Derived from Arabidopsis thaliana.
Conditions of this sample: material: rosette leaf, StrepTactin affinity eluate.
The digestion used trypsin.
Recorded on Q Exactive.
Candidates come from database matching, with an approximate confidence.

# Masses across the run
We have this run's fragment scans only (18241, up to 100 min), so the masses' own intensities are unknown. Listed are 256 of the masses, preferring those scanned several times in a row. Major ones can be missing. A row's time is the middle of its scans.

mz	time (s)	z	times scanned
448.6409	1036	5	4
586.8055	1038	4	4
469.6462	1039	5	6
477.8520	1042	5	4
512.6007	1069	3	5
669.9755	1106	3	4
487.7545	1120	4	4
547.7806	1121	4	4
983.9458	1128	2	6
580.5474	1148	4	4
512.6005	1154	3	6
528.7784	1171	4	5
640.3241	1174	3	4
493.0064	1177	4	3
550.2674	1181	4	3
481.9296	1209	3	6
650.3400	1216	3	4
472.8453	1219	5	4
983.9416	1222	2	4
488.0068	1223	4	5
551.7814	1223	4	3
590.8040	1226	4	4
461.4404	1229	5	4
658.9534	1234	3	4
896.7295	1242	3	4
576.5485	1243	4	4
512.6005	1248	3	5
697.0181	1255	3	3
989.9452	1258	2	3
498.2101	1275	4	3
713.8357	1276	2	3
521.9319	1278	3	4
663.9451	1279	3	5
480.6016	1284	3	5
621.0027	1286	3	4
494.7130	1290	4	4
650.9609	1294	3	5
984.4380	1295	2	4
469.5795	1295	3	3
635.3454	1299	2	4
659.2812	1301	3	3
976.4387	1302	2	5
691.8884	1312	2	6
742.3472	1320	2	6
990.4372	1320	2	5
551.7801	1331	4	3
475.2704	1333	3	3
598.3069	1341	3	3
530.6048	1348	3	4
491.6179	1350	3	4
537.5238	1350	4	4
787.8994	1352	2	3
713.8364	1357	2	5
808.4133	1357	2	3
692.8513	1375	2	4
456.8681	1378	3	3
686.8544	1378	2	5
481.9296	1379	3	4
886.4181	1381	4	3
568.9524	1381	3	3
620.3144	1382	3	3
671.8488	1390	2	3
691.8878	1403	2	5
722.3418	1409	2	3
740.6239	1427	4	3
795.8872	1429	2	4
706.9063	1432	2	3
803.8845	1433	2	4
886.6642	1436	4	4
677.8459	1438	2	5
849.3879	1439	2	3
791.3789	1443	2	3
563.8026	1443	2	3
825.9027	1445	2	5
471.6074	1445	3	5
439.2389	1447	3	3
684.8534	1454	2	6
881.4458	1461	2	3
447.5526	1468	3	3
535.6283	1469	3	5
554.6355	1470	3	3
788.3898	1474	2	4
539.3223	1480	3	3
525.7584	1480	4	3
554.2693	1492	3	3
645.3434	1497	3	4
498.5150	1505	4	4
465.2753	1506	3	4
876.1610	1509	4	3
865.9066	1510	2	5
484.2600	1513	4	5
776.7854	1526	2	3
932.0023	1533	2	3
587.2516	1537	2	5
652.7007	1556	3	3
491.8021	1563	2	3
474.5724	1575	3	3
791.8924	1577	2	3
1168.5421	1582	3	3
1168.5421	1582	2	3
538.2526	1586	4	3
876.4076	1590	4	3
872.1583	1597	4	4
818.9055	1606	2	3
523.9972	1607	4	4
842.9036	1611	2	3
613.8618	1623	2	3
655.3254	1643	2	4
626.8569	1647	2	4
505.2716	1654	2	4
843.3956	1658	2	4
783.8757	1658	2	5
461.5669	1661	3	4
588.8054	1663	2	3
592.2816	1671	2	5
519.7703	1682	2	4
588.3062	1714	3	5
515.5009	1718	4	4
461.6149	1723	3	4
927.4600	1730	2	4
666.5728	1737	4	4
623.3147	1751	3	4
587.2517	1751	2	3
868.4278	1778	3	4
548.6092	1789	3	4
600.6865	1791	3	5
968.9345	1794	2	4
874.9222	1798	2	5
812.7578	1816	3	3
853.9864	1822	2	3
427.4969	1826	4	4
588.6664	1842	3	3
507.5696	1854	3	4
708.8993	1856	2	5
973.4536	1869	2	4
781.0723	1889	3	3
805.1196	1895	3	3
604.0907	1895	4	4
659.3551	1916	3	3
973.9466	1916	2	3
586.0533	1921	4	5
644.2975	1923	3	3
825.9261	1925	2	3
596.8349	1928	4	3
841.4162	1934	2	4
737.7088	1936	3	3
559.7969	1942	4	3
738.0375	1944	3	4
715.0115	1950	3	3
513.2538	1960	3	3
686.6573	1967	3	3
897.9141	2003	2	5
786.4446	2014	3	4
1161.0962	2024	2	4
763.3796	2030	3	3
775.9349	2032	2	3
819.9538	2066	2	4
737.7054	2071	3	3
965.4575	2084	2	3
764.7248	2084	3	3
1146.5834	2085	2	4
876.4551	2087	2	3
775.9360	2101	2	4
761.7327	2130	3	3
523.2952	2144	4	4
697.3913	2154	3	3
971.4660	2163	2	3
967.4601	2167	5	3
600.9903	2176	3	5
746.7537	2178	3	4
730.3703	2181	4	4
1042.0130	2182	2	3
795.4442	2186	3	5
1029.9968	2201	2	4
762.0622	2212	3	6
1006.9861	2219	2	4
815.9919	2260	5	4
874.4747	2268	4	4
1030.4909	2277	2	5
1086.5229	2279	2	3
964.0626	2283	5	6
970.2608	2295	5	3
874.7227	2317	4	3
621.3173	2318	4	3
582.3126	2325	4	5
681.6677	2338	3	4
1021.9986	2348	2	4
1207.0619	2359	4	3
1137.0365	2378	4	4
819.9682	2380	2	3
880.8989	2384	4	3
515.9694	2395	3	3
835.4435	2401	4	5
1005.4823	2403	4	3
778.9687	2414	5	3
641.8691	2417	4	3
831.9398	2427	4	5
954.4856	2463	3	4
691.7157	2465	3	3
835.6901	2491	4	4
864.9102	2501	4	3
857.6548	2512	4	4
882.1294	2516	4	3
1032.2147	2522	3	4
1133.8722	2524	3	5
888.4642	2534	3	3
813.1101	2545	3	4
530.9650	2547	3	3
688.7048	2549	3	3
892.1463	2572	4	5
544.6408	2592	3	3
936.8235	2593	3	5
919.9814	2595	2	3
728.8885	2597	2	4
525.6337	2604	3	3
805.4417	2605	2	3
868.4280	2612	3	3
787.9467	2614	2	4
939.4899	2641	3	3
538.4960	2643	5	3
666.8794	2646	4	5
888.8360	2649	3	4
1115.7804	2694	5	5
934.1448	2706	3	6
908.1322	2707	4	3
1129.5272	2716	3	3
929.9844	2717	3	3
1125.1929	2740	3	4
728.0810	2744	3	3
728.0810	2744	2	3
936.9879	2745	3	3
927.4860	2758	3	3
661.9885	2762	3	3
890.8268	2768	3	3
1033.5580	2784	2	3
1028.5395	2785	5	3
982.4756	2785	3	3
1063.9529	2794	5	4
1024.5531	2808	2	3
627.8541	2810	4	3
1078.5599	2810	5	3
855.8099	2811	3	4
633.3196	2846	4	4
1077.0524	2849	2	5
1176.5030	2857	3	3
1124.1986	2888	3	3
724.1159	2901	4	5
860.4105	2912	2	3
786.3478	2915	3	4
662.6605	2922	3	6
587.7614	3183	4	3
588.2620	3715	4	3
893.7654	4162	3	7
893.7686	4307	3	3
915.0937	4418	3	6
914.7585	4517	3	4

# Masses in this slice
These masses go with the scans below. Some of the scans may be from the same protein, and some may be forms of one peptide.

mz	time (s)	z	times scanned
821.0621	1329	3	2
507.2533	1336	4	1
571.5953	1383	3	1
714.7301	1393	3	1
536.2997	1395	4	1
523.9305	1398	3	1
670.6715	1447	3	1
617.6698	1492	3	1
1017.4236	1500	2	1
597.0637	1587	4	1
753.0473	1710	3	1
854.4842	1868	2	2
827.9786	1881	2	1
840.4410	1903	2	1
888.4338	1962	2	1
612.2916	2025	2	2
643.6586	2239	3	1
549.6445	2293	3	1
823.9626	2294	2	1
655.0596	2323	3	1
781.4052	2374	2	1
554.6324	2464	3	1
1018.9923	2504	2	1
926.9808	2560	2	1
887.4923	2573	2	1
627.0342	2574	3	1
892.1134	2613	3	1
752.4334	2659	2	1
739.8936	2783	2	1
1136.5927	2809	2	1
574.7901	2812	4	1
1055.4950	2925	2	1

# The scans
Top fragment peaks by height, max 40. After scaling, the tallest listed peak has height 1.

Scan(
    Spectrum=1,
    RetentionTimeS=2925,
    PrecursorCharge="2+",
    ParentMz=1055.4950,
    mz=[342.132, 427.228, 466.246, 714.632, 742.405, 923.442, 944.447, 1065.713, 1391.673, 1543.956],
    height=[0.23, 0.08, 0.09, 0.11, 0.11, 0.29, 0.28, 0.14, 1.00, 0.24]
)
Peptide candidates:
- YTPEDIGNYLSDLYFGSR: 60%
Identified fragments: 466.246 = y4 | 944.447 = y8 | 1391.673 = y12 | 923.442 = y16²⁺ | 342.132 = internal PED

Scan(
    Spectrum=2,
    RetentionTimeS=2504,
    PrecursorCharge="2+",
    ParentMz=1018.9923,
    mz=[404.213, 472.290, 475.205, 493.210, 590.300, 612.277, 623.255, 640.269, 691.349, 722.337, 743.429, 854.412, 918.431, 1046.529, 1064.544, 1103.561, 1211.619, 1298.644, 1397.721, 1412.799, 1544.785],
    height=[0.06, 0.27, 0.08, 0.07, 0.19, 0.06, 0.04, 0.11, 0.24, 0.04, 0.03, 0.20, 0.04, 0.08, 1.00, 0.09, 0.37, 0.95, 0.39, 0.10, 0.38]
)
Peptide candidates:
- NYSQFVSFPIYTWQEK: 99%
Identified fragments: 404.213 = y3 | 590.300 = y4 | 691.349 = y5 | 854.412 = y6 | 1064.544 = y8 | 1211.619 = y9 | 1298.644 = y10 | 1397.721 = y11 | 1544.785 = y12 | 493.210 = b4 | 640.269 = b5 | 1046.529 = y8-H2O | 475.205 = b4-H2O | 623.255 = b5-NH3

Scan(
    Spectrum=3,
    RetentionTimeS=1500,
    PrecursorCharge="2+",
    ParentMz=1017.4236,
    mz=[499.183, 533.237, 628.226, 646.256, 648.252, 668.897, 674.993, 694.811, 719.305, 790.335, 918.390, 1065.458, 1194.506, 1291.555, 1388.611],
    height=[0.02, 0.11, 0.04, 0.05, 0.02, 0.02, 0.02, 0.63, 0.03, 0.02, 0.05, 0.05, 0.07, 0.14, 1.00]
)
Peptide candidates:
- TDDAGGEPPEFGAAADGDADR: 90%
Identified fragments: 533.237 = y5 | 648.252 = y6 | 719.305 = y7 | 790.335 = y8 | 918.390 = y10 | 1065.458 = y11 | 1194.506 = y12 | 1291.555 = y13 | 1388.611 = y14 | 694.811 = y14²⁺ | 499.183 = b6-H2O | 628.226 = b7-H2O

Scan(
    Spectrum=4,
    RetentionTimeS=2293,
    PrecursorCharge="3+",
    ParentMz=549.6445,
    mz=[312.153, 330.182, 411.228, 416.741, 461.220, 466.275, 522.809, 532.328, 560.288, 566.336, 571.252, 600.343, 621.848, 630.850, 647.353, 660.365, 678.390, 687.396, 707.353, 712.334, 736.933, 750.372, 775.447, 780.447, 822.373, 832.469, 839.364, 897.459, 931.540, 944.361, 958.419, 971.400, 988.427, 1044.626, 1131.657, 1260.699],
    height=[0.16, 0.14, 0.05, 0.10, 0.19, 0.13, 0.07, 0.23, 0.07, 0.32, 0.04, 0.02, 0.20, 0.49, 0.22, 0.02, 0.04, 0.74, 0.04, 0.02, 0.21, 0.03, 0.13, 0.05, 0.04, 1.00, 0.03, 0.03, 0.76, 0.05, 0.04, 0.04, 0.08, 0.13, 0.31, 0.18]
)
Peptide candidates:
- SSVLESIVGKDFLPR: 99%
Identified fragments: 532.328 = y4 | 647.353 = y5 | 775.447 = y6 | 832.469 = y7 | 416.741 = y7²⁺ | 931.540 = y8 | 466.275 = y8²⁺ | 1044.626 = y9 | 522.809 = y9²⁺ | 1131.657 = y10 | 566.336 = y10²⁺ | 1260.699 = y11 | 630.850 = y11²⁺ | 687.396 = y12²⁺ | 736.933 = y13²⁺ | 780.447 = y14²⁺ | 621.848 = y11-H2O²⁺ | 678.390 = y12-H2O²⁺

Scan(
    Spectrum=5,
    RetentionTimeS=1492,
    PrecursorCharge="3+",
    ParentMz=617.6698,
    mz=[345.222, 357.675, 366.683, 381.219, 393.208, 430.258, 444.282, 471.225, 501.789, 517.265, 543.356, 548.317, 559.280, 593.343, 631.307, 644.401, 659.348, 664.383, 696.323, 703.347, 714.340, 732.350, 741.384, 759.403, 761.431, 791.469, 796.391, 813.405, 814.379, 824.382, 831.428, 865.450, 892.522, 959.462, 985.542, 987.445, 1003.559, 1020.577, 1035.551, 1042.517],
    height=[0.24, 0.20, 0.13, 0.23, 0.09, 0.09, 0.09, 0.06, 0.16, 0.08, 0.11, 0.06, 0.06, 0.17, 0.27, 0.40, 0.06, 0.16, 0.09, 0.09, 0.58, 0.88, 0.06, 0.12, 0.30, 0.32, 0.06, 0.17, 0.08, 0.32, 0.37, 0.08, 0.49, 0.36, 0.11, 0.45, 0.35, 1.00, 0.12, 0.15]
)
Peptide candidates:
- KDVSSNTVQTFTVVTPK: 99%
Identified fragments: 444.282 = y4 | 543.356 = y5 | 644.401 = y6 | 791.469 = y7 | 892.522 = y8 | 1020.577 = y9 | 517.265 = b5 | 631.307 = b6 | 732.350 = b7 | 366.683 = b7²⁺ | 831.428 = b8 | 959.462 = b9 | 1003.559 = y9-NH3 | 501.789 = y9-H2O²⁺ | 659.348 = y12-NH3²⁺ | 714.340 = b7-H2O | 357.675 = b7-H2O²⁺ | 813.405 = b8-H2O | 814.379 = b8-NH3 | 1042.517 = b10-H2O

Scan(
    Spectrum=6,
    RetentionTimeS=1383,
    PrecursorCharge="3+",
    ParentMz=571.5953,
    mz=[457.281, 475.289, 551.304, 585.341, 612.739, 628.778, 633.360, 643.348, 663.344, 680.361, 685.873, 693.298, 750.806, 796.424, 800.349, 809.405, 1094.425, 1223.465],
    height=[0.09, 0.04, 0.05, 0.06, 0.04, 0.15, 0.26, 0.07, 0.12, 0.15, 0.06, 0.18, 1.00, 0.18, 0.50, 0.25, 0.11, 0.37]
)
Peptide candidates:
- LVDEC[Carbamidomethyl]REQFEEMK: 90%
Identified fragments: 628.778 = y9²⁺ | 693.298 = y10²⁺ | 750.806 = y11²⁺ | 800.349 = y12²⁺

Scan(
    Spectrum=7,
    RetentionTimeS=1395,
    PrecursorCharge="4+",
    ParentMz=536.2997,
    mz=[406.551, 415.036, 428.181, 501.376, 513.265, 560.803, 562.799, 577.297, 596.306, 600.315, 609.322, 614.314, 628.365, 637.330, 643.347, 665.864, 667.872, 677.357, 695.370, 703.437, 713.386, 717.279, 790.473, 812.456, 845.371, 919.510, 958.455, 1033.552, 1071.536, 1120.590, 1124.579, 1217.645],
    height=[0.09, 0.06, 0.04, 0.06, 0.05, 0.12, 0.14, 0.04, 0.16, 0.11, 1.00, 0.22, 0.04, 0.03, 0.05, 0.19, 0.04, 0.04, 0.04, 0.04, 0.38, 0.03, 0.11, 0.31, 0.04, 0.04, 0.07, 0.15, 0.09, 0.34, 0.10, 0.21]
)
Peptide candidates:
- KAEPSTVVLPSNESSDKLLK: 99%
Identified fragments: 501.376 = y4 | 703.437 = y6 | 790.473 = y7 | 919.510 = y8 | 1033.552 = y9 | 1120.590 = y10 | 560.803 = y10²⁺ | 1217.645 = y11 | 609.322 = y11²⁺ | 406.551 = y11³⁺ | 665.864 = y12²⁺ | 513.265 = b5 | 614.314 = b6 | 713.386 = b7 | 812.456 = b8 | 600.315 = y11-H2O²⁺ | 596.306 = b6-H2O | 695.370 = b7-H2O | 428.181 = internal PSNE

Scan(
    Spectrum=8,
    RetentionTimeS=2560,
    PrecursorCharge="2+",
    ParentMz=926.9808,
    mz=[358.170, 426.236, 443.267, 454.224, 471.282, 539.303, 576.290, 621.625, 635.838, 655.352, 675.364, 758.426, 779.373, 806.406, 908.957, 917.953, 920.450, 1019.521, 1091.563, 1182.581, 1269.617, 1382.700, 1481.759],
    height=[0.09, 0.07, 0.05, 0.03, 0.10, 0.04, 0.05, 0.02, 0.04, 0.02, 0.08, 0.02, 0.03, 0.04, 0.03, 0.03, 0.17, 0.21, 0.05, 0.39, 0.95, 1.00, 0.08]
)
Peptide candidates:
- IGSNVLSYVNMVC[Carbamidomethyl]AGLR: 99%
Identified fragments: 576.290 = y5 | 675.364 = y6 | 806.406 = y7 | 920.450 = y8 | 1019.521 = y9 | 1182.581 = y10 | 1269.617 = y11 | 1382.700 = y12 | 1481.759 = y13

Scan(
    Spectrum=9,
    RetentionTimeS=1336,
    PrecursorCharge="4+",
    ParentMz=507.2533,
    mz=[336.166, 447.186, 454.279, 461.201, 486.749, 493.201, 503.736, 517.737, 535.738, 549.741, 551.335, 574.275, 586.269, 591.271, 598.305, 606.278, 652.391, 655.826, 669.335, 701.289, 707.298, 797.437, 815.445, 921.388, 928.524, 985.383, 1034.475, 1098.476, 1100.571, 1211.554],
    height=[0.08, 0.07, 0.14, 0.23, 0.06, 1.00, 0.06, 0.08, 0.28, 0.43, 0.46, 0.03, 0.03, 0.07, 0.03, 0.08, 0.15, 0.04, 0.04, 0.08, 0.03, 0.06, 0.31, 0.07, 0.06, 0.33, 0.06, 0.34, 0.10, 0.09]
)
Peptide candidates:
- M[Oxidation]HVEHGYDLIYTPHVAK: 90%
Identified fragments: 454.279 = y4 | 551.335 = y5 | 652.391 = y6 | 815.445 = y7 | 928.524 = y8 | 707.298 = b6 | 985.383 = b8 | 493.201 = b8²⁺ | 1098.476 = b9 | 549.741 = b9²⁺ | 1211.554 = b10 | 606.278 = b10²⁺ | 797.437 = y7-H2O | 921.388 = b8-CH4SO | 1034.475 = b9-CH4SO | 336.166 = internal TPH

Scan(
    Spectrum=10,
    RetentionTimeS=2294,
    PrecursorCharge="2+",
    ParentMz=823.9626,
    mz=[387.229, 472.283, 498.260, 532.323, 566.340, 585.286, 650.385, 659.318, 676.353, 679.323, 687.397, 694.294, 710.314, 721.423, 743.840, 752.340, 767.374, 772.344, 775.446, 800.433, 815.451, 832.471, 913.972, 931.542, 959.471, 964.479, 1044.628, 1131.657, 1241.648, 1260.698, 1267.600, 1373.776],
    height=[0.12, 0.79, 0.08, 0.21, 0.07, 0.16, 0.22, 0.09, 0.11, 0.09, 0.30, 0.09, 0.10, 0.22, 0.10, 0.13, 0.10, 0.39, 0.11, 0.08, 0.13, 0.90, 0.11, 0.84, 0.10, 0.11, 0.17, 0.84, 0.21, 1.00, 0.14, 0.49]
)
Same neutral mass as scan 4, at another charge and at about the same time. Shared peaks include scan 4's y6, y7, y8, y9, y10, y10²⁺, y11 and y12²⁺.
Peptide candidates:
- SSVLESIVGKDFLPR: 99%
Identified fragments: 532.323 = y4 | 775.446 = y6 | 832.471 = y7 | 931.542 = y8 | 1044.628 = y9 | 1131.657 = y10 | 566.340 = y10²⁺ | 1260.698 = y11 | 1373.776 = y12 | 687.397 = y12²⁺ | 387.229 = b4 | 815.451 = b8 | 498.260 = b5-H2O | 585.286 = b6-H2O

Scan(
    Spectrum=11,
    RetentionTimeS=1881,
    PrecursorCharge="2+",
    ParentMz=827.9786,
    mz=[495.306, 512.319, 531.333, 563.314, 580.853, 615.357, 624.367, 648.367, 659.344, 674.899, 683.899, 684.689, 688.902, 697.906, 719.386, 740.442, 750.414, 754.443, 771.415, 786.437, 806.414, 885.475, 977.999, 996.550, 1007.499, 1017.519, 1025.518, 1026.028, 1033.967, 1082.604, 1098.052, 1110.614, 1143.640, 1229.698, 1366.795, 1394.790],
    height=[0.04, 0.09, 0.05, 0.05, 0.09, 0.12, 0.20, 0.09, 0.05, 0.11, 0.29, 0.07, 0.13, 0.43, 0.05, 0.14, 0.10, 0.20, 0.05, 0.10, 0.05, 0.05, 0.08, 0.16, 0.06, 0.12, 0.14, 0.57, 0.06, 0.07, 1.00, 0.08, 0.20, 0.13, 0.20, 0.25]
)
Peptide candidates: no confident match

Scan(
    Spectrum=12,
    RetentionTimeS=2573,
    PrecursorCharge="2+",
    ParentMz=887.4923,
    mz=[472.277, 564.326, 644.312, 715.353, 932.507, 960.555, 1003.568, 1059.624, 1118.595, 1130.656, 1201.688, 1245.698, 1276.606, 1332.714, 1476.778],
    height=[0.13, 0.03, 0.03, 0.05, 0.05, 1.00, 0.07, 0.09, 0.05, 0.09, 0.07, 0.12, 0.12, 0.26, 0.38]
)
Peptide candidates:
- AIIGSSDAVPSLVEFIR: 90%
Identified fragments: 960.555 = y8 | 1059.624 = y9 | 1130.656 = y10 | 1245.698 = y11 | 1332.714 = y12 | 1476.778 = y14 | 715.353 = b8

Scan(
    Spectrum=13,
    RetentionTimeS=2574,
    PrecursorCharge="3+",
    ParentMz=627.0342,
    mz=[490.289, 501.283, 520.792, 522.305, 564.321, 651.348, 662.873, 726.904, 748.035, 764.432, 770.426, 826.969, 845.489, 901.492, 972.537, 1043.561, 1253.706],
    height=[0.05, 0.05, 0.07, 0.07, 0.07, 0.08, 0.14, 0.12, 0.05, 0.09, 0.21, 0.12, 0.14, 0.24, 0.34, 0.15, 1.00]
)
Peptide candidates:
- LILSGAAPLAAHIESFLR: 99%
Identified fragments: 522.305 = y4 | 651.348 = y5 | 764.432 = y6 | 901.492 = y7 | 972.537 = y8 | 1043.561 = y9 | 1253.706 = y11 | 662.873 = y12²⁺ | 726.904 = y14²⁺ | 770.426 = y15²⁺ | 826.969 = y16²⁺

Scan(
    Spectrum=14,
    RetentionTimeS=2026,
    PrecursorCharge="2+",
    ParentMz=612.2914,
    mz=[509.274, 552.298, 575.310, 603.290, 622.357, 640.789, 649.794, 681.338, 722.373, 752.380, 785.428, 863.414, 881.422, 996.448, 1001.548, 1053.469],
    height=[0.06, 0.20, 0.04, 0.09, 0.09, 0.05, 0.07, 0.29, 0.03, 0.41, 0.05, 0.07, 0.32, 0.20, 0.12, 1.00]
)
Peptide candidates:
- GLGDEAEMVFR: 99%
Identified fragments: 552.298 = y4 | 681.338 = y5 | 752.380 = y6 | 881.422 = y7 | 996.448 = y8 | 1053.469 = y9 | 863.414 = y7-H2O | 603.290 = parent-H2O²⁺

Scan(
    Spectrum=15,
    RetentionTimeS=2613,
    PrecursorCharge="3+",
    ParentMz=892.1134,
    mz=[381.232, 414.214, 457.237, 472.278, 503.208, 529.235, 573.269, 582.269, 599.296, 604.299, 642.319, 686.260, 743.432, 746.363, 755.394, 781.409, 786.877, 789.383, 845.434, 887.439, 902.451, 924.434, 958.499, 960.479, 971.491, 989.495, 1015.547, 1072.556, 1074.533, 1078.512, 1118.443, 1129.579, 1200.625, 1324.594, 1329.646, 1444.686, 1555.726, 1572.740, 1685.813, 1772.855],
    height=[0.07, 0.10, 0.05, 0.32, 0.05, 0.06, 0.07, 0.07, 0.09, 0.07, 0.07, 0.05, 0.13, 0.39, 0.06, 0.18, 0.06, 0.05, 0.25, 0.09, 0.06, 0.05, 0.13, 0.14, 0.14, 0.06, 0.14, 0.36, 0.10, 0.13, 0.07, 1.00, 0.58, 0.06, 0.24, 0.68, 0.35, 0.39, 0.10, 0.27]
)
Peptide candidates:
- IGQDLDLFSIQDEAGGGLVFW[Dioxidation]HPK: 90%
Identified fragments: 599.296 = y4 | 746.363 = y5 | 845.434 = y6 | 958.499 = y7 | 1015.547 = y8 | 1072.556 = y9 | 1129.579 = y10 | 1200.625 = y11 | 1329.646 = y12 | 1444.686 = y13 | 1572.740 = y14 | 786.877 = y14²⁺ | 1685.813 = y15 | 1772.855 = y16 | 960.479 = y17²⁺ | 1074.533 = y19²⁺ | 642.319 = b6 | 755.394 = b7 | 902.451 = b8 | 989.495 = b9 | 582.269 = y4-NH3 | 1555.726 = y14-NH3 | 971.491 = b9-H2O

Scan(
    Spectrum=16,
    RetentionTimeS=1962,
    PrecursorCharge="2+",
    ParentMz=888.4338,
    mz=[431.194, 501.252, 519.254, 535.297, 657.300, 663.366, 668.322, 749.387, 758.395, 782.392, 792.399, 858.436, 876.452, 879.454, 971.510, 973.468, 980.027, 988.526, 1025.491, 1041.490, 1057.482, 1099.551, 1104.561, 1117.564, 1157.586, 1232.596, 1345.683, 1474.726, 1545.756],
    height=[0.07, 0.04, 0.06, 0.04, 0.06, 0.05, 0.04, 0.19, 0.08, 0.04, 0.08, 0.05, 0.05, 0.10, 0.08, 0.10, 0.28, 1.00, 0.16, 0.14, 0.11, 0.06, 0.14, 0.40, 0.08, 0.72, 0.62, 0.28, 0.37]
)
Peptide candidates:
- MVAELDEPVEQNFVR: 90%
Identified fragments: 535.297 = y4 | 663.366 = y5 | 792.399 = y6 | 988.526 = y8 | 1117.564 = y9 | 1232.596 = y10 | 1345.683 = y11 | 1474.726 = y12 | 1545.756 = y13 | 431.194 = b4 | 971.510 = y8-NH3 | 1099.551 = y9-H2O

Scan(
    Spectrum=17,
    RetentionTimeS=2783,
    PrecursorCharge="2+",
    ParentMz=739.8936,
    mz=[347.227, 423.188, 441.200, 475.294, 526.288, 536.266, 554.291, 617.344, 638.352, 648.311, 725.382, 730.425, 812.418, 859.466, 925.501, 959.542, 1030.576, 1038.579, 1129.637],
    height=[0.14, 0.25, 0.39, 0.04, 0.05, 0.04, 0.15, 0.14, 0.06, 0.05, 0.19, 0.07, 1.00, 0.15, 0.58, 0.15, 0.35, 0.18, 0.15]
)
Peptide candidates:
- [Gln->pyro-Glu]-QLSELISSYQSLK: 99%
Identified fragments: 347.227 = y3 | 475.294 = y4 | 638.352 = y5 | 725.382 = y6 | 812.418 = y7 | 925.501 = y8 | 1038.579 = y9 | 441.200 = b4 | 554.291 = b5 | 423.188 = b4-H2O | 536.266 = b5-H2O | 526.288 = a5

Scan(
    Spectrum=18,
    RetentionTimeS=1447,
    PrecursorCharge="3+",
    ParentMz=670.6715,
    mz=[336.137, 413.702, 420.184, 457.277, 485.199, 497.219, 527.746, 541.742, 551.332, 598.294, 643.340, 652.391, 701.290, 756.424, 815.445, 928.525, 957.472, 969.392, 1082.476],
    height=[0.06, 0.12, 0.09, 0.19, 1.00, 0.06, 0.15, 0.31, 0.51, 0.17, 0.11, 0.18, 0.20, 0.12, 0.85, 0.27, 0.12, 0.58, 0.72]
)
Relative to scan 9, this peptide measures about 15.99 Da lighter. Recurring here: scan 9's y5, y7 and y8. Shifted by that mass, divided by the ion's charge: scan 9's b8 to 969.392, b8²⁺ to 485.199, b9 to 1082.476, b9²⁺ to 541.742.
Peptide candidates:
- MHVEHGYDLIYTPHVAK: 90%
Identified fragments: 551.332 = y5 | 815.445 = y7 | 928.525 = y8 | 497.219 = b4 | 969.392 = b8 | 485.199 = b8²⁺ | 1082.476 = b9 | 541.742 = b9²⁺

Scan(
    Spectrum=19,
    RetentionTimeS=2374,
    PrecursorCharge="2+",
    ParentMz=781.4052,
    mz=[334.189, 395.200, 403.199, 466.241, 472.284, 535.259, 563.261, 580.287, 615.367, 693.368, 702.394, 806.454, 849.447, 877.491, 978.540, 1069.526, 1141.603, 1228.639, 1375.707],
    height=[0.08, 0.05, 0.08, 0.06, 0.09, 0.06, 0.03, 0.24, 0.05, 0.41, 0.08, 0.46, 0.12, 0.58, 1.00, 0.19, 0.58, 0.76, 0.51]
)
Peptide candidates:
- SVFSYTALINAYGR: 99%
Identified fragments: 395.200 = y3 | 466.241 = y4 | 580.287 = y5 | 693.368 = y6 | 806.454 = y7 | 877.491 = y8 | 978.540 = y9 | 1141.603 = y10 | 1228.639 = y11 | 1375.707 = y12 | 563.261 = y5-NH3 | 403.199 = b4-H2O

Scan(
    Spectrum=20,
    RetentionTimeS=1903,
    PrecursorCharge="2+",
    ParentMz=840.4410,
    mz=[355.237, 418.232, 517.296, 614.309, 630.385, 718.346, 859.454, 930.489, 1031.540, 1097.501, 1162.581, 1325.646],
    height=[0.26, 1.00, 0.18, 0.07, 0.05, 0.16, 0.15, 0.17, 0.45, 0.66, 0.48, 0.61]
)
Peptide candidates:
- ILQYMTANDIVPSSK: 99%
Identified fragments: 418.232 = y4 | 517.296 = y5 | 630.385 = y6 | 859.454 = y8 | 930.489 = y9 | 1031.540 = y10 | 1162.581 = y11 | 1325.646 = y12 | 355.237 = b3 | 718.346 = y13-H2O²⁺

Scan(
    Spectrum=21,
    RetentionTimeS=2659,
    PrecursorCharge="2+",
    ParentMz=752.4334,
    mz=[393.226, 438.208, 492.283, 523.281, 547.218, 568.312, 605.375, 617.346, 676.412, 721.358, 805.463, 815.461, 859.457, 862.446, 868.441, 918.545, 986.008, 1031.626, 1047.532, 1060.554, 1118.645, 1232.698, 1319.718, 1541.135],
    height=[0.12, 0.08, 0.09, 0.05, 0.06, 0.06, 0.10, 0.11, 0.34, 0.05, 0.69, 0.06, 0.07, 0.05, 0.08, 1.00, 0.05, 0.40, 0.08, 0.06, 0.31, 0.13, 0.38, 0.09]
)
Peptide candidates:
- LASNSLLEALVFAR: 99%
Identified fragments: 393.226 = y3 | 492.283 = y4 | 605.375 = y5 | 676.412 = y6 | 805.463 = y7 | 918.545 = y8 | 1031.626 = y9 | 1118.645 = y10 | 1232.698 = y11 | 1319.718 = y12 | 568.312 = b6-H2O

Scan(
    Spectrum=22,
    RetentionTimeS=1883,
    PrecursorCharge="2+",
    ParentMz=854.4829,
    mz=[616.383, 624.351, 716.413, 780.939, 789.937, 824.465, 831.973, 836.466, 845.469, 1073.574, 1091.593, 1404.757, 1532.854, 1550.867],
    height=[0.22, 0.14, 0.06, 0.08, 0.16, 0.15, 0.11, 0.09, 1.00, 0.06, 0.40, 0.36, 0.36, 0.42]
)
Peptide candidates:
- VLDLPPDLVEEILSR: 60%
Identified fragments: 845.469 = y7 | 1073.574 = y9 | 1091.593 = b10

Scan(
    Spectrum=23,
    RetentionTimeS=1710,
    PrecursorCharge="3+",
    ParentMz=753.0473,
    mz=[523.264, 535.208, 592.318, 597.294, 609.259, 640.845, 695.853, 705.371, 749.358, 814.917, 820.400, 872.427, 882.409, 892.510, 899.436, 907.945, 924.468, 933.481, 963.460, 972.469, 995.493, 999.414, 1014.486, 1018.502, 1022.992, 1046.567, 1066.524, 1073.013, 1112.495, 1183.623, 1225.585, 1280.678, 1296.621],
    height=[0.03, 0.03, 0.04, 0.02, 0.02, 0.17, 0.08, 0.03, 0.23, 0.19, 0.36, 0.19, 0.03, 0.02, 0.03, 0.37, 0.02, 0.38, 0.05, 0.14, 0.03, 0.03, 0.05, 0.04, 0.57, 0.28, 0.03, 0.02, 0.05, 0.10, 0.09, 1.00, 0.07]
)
Peptide candidates:
- LVTEADGYQPHLIAPEQGYR: 99%
Identified fragments: 523.264 = y4 | 749.358 = y6 | 820.400 = y7 | 933.481 = y8 | 1046.567 = y9 | 1183.623 = y10 | 592.318 = y10²⁺ | 1280.678 = y11 | 640.845 = y11²⁺ | 814.917 = y14²⁺ | 872.427 = y15²⁺ | 907.945 = y16²⁺ | 972.469 = y17²⁺ | 1022.992 = y18²⁺ | 899.436 = y16-NH3²⁺ | 963.460 = y17-H2O²⁺ | 1014.486 = y18-NH3²⁺

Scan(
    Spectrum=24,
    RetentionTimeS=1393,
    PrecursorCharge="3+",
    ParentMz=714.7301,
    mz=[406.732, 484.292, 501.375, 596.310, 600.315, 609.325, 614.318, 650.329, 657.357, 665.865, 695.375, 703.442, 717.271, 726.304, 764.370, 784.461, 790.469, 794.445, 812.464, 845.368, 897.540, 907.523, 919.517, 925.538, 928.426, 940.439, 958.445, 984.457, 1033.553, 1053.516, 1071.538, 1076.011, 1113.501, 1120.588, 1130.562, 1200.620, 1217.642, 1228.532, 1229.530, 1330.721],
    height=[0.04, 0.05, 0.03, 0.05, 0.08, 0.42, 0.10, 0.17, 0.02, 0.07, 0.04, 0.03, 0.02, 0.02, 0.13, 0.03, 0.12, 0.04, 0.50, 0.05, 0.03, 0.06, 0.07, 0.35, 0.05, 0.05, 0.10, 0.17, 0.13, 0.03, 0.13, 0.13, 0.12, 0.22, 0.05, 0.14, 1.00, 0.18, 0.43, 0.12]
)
The same neutral mass as scan 7, in a different charge state and at about the same time. Recurring here: scan 7's y6, y7, y8, y9, y10, y11, y11²⁺ and y12²⁺.
Peptide candidates:
- KAEPSTVVLPSNESSDKLLK: 90%
Identified fragments: 501.375 = y4 | 703.442 = y6 | 790.469 = y7 | 919.517 = y8 | 1033.553 = y9 | 1120.588 = y10 | 1217.642 = y11 | 609.325 = y11²⁺ | 1330.721 = y12 | 665.865 = y12²⁺ | 614.318 = b6 | 812.464 = b8 | 406.732 = b8²⁺ | 925.538 = b9 | 1200.620 = y11-NH3 | 600.315 = y11-H2O²⁺ | 657.357 = y12-NH3²⁺ | 596.310 = b6-H2O | 695.375 = b7-H2O | 794.445 = b8-H2O | 907.523 = b9-H2O | 784.461 = a8 | 897.540 = a9

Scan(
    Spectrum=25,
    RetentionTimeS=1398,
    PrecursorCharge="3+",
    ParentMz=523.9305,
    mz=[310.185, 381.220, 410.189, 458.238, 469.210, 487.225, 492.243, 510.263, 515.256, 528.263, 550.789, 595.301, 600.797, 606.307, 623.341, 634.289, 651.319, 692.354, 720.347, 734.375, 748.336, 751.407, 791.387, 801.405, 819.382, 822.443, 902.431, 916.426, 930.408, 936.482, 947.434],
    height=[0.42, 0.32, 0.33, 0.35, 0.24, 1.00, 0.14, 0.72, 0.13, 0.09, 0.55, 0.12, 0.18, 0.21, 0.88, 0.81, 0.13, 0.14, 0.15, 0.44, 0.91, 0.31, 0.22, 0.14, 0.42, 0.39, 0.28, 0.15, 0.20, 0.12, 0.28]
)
Peptide candidates:
- NRDTFNAQIEAYK: 99%
Identified fragments: 381.220 = y3 | 510.263 = y4 | 623.341 = y5 | 751.407 = y6 | 822.443 = y7 | 936.482 = y8 | 487.225 = b4 | 634.289 = b5 | 748.336 = b6 | 819.382 = b7 | 410.189 = b7²⁺ | 947.434 = b8 | 492.243 = y4-H2O | 606.307 = y5-NH3 | 734.375 = y6-NH3 | 469.210 = b4-H2O | 930.408 = b8-NH3 | 720.347 = a6 | 791.387 = a7

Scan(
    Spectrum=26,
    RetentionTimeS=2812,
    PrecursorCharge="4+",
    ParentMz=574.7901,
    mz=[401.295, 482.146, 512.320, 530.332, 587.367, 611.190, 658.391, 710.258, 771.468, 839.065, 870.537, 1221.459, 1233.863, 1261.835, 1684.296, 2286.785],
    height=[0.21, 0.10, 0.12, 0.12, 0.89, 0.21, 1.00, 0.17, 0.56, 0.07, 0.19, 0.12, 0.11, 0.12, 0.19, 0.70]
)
Peptide candidates:
- VQDDEVGDGTTSVVVLAGELLR plus an aluminium ion in place of three protons (+23.958 Da), site not determined: 40%
Identified fragments: 401.295 = y3 | 530.332 = y4 | 658.391 = y6 | 771.468 = y7 | 870.537 = y8 | 482.146 = b4 | 611.190 = b5 | 710.258 = b6 | 512.320 = y4-H2O

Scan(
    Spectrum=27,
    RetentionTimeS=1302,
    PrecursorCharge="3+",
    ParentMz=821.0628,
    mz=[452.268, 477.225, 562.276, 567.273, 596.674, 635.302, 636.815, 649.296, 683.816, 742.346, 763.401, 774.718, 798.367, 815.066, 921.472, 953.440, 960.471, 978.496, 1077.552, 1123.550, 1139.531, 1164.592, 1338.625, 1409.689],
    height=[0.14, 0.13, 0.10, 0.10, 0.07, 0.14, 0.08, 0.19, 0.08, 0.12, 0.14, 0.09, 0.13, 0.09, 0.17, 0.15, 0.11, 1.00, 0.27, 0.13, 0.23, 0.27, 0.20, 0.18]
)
Peptide candidates:
- LADSDGKEHVAC[Propionamide]SVGTGPVDAAYK: 40%
Identified fragments: 567.273 = y5 | 763.401 = y7 | 921.472 = y9 | 978.496 = y10 | 1077.552 = y11 | 1164.592 = y12 | 1338.625 = y13 | 1409.689 = y14 | 953.440 = b9 | 477.225 = b9²⁺ | 1123.550 = b11 | 562.276 = b11²⁺ | 649.296 = b12²⁺ | 742.346 = b14²⁺ | 960.471 = y10-H2O | 798.367 = b8-H2O | 683.816 = b13-H2O²⁺ | 815.066 = parent-H2O³⁺

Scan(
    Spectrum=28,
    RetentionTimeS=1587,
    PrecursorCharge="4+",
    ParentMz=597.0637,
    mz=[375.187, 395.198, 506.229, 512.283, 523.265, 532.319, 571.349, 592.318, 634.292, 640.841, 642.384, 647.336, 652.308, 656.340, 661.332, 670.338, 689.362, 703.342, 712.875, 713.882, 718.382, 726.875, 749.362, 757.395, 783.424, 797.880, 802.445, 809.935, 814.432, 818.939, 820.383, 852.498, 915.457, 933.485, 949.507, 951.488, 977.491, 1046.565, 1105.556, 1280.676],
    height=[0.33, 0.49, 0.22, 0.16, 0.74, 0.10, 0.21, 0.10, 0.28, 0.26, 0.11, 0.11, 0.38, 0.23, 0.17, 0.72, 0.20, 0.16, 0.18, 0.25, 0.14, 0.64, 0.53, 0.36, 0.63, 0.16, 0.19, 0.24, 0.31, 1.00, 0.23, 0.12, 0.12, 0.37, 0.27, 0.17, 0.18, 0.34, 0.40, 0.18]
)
Against scan 23, this peptide measures about 128.11 Da heavier. The peaks in common include scan 23's y4, y6, y7, y8, y9, y10²⁺, y11 and y11²⁺.
Peptide candidates:
- KLVTEADGYQPHLIAPEQGYR: 99%
Identified fragments: 395.198 = y3 | 523.265 = y4 | 652.308 = y5 | 749.362 = y6 | 375.187 = y6²⁺ | 820.383 = y7 | 933.485 = y8 | 1046.565 = y9 | 592.318 = y10²⁺ | 1280.676 = y11 | 640.841 = y11²⁺ | 571.349 = b5 | 642.384 = b6 | 814.432 = b8 | 977.491 = b9 | 1105.556 = b10 | 670.338 = b12²⁺ | 726.875 = b13²⁺ | 783.424 = b14²⁺ | 818.939 = b15²⁺ | 506.229 = y4-NH3 | 634.292 = y5-H2O | 915.457 = y8-H2O | 661.332 = b12-H2O²⁺ | 809.935 = b15-H2O²⁺ | 949.507 = a9

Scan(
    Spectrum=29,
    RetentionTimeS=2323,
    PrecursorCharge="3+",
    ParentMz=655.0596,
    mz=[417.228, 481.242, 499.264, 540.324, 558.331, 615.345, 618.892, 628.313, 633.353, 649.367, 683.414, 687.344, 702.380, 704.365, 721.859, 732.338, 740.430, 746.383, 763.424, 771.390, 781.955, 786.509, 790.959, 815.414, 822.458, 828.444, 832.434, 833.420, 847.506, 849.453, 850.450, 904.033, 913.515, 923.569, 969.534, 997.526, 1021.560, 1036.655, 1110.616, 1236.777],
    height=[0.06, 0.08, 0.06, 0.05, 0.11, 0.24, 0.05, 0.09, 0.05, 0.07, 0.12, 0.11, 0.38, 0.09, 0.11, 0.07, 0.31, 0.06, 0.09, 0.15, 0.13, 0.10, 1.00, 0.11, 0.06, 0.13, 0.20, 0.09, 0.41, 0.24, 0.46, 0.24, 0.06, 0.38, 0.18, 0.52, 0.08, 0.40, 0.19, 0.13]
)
Peptide candidates:
- GVLLTNESIIHLLEGVKK: 99%
Identified fragments: 786.509 = y7 | 923.569 = y8 | 1036.655 = y9 | 1236.777 = y11 | 618.892 = y11²⁺ | 683.414 = y12²⁺ | 740.430 = y13²⁺ | 790.959 = y14²⁺ | 847.506 = y15²⁺ | 904.033 = y16²⁺ | 781.955 = y14-H2O²⁺

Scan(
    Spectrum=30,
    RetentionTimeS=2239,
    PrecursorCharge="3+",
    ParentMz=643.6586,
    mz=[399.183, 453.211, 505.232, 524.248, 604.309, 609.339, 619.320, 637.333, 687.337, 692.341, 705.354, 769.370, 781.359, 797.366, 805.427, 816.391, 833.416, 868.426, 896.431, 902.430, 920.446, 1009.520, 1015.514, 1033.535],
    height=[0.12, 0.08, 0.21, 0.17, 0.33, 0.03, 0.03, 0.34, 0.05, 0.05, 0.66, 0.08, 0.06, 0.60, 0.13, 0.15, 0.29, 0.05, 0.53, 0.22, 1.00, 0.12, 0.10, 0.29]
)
Peptide candidates:
- SLHDALC[Carbamidomethyl]VLSQTVNDTR: 99%
Identified fragments: 505.232 = y4 | 604.309 = y5 | 705.354 = y6 | 833.416 = y7 | 920.446 = y8 | 1033.535 = y9 | 453.211 = b4 | 524.248 = b5 | 637.333 = b6 | 797.366 = b7 | 399.183 = b7²⁺ | 896.431 = b8 | 1009.520 = b9 | 687.337 = y6-H2O | 816.391 = y7-NH3 | 902.430 = y8-H2O | 1015.514 = y9-H2O | 619.320 = b6-H2O | 609.339 = a6 | 769.370 = a7

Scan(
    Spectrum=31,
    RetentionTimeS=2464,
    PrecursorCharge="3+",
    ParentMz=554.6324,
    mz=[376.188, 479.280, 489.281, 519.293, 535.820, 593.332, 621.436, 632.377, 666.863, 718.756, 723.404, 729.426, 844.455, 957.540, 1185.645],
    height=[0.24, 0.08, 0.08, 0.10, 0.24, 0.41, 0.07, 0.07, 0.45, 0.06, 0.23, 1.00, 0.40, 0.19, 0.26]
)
Peptide candidates:
- SELFDLLDPLKSER: 99%
Identified fragments: 519.293 = y4 | 632.377 = y5 | 729.426 = y6 | 844.455 = y7 | 957.540 = y8 | 479.280 = y8²⁺ | 535.820 = y9²⁺ | 1185.645 = y10 | 593.332 = y10²⁺ | 666.863 = y11²⁺ | 723.404 = y12²⁺ | 376.188 = internal LFD

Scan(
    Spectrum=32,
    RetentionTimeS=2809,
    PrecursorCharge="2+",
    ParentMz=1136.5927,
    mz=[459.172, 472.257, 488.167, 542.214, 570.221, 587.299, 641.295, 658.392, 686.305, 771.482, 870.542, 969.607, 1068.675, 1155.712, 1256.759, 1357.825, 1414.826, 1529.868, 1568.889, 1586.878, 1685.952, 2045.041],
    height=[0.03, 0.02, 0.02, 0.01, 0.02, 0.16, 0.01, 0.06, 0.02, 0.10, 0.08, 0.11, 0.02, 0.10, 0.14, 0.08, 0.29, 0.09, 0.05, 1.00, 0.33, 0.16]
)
Peptide candidates:
- VQDDEVGDGTTSVVVLAGELLR: 99%
Identified fragments: 658.392 = y6 | 771.482 = y7 | 870.542 = y8 | 969.607 = y9 | 1068.675 = y10 | 1155.712 = y11 | 1256.759 = y12 | 1357.825 = y13 | 1414.826 = y14 | 1529.868 = y15 | 1586.878 = y16 | 1685.952 = y17 | 2045.041 = y20 | 686.305 = b6 | 1568.889 = y16-H2O | 459.172 = internal DDEV | 488.167 = internal QDDE

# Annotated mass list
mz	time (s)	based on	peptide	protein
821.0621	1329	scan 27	LADSDGKEHVAC[Propionamide]SVGTGPVDAAYK (only a guess)	IPMS2, if the peptide is right
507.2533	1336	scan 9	M[Oxidation]HVEHGYDLIYTPHVAK	EMB2761
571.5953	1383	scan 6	LVDEC[Carbamidomethyl]REQFEEMK	PTAC2
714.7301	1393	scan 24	KAEPSTVVLPSNESSDKLLK	EMB2761
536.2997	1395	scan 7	KAEPSTVVLPSNESSDKLLK	EMB2761
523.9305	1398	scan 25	NRDTFNAQIEAYK	PTAC2
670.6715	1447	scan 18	MHVEHGYDLIYTPHVAK	EMB2761
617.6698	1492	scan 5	KDVSSNTVQTFTVVTPK	RHM2
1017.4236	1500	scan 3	TDDAGGEPPEFGAAADGDADR	At1g70730
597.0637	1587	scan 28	KLVTEADGYQPHLIAPEQGYR	DRP1A
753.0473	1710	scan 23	LVTEADGYQPHLIAPEQGYR	DRP1A
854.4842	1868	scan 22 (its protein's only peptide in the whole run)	VLDLPPDLVEEILSR (uncertain)	F-box domain-containing protein (A0A654FVI0), if the peptide is right (rests on one peptide)
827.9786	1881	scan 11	not assigned	-
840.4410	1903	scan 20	ILQYMTANDIVPSSK	PTAC2
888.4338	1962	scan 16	MVAELDEPVEQNFVR	CHLH
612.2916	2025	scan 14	GLGDEAEMVFR	PTAC2
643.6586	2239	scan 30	SLHDALC[Carbamidomethyl]VLSQTVNDTR	CCT2
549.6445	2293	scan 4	SSVLESIVGKDFLPR	DRP1A
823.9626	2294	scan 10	SSVLESIVGKDFLPR	DRP1A
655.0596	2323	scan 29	GVLLTNESIIHLLEGVKK	LACS3
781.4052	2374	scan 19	SVFSYTALINAYGR	PTAC2
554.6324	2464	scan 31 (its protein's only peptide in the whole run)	SELFDLLDPLKSER	PPI1 (rests on one peptide)
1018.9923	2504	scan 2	NYSQFVSFPIYTWQEK	HSP90-6
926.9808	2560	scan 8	IGSNVLSYVNMVC[Carbamidomethyl]AGLR	DRP1A (or a close relative)
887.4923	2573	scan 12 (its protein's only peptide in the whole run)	AIIGSSDAVPSLVEFIR	PUB13 (rests on one peptide)
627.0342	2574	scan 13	LILSGAAPLAAHIESFLR	LACS3
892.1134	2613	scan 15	IGQDLDLFSIQDEAGGGLVFW[Dioxidation]HPK	EMB2761
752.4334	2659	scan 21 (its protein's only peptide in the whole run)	LASNSLLEALVFAR	AO (rests on one peptide)
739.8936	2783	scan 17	[Gln->pyro-Glu]-QLSELISSYQSLK	CHLH
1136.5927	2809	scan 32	VQDDEVGDGTTSVVVLAGELLR	CCT2
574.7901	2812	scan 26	VQDDEVGDGTTSVVVLAGELLR, carrying an aluminium ion in place of three protons (+23.958 Da) at an undetermined site (only a guess)	CCT2, if the peptide is right
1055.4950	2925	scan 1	YTPEDIGNYLSDLYFGSR (uncertain)	Exocyst subunit Exo70 family protein (A0A7G2FNS0), if the peptide is right

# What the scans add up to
- Scans 4, 8, 10, 23 and 28: 4 peptides of Phragmoplastin DRP1A (DRP1A, P42697). These scans cover residues 48-62, 388-408 and 521-537 of its 610 residues. 1 of the peptides could also come from a close relative.
- Scans 6, 14, 19, 20 and 25: 5 peptides of Pentatricopeptide repeat-containing protein At1g74850, chloroplastic (PTAC2, Q9S7Q2). These scans cover residues 175-188, 261-271, 444-458, 526-538 and 577-589 of its 862 residues.
- Scans 7, 9, 15, 18 and 24: 3 peptides of Threonine--tRNA ligase, chloroplastic/mitochondrial 2 (EMB2761, F4IFC5). These scans cover residues 62-81, 258-281 and 296-312 of its 650 residues.
- Scans 13 and 29: 2 peptides of Long chain acyl-CoA synthetase 3 (LACS3, Q9C7W4). These scans cover residues 240-257 and 390-407 of its 665 residues.
- Scans 16 and 17: 2 peptides of Magnesium-chelatase subunit ChlH, chloroplastic (CHLH, Q9FNB0). These scans cover residues 738-750 and 1107-1121 of its 1381 residues.
- Scans 30 and 32: 2 peptides of T-complex protein 1 subunit beta (CCT2, Q940P8). These scans cover residues 85-106 and 384-400 of its 527 residues. Scan 26 may belong here too.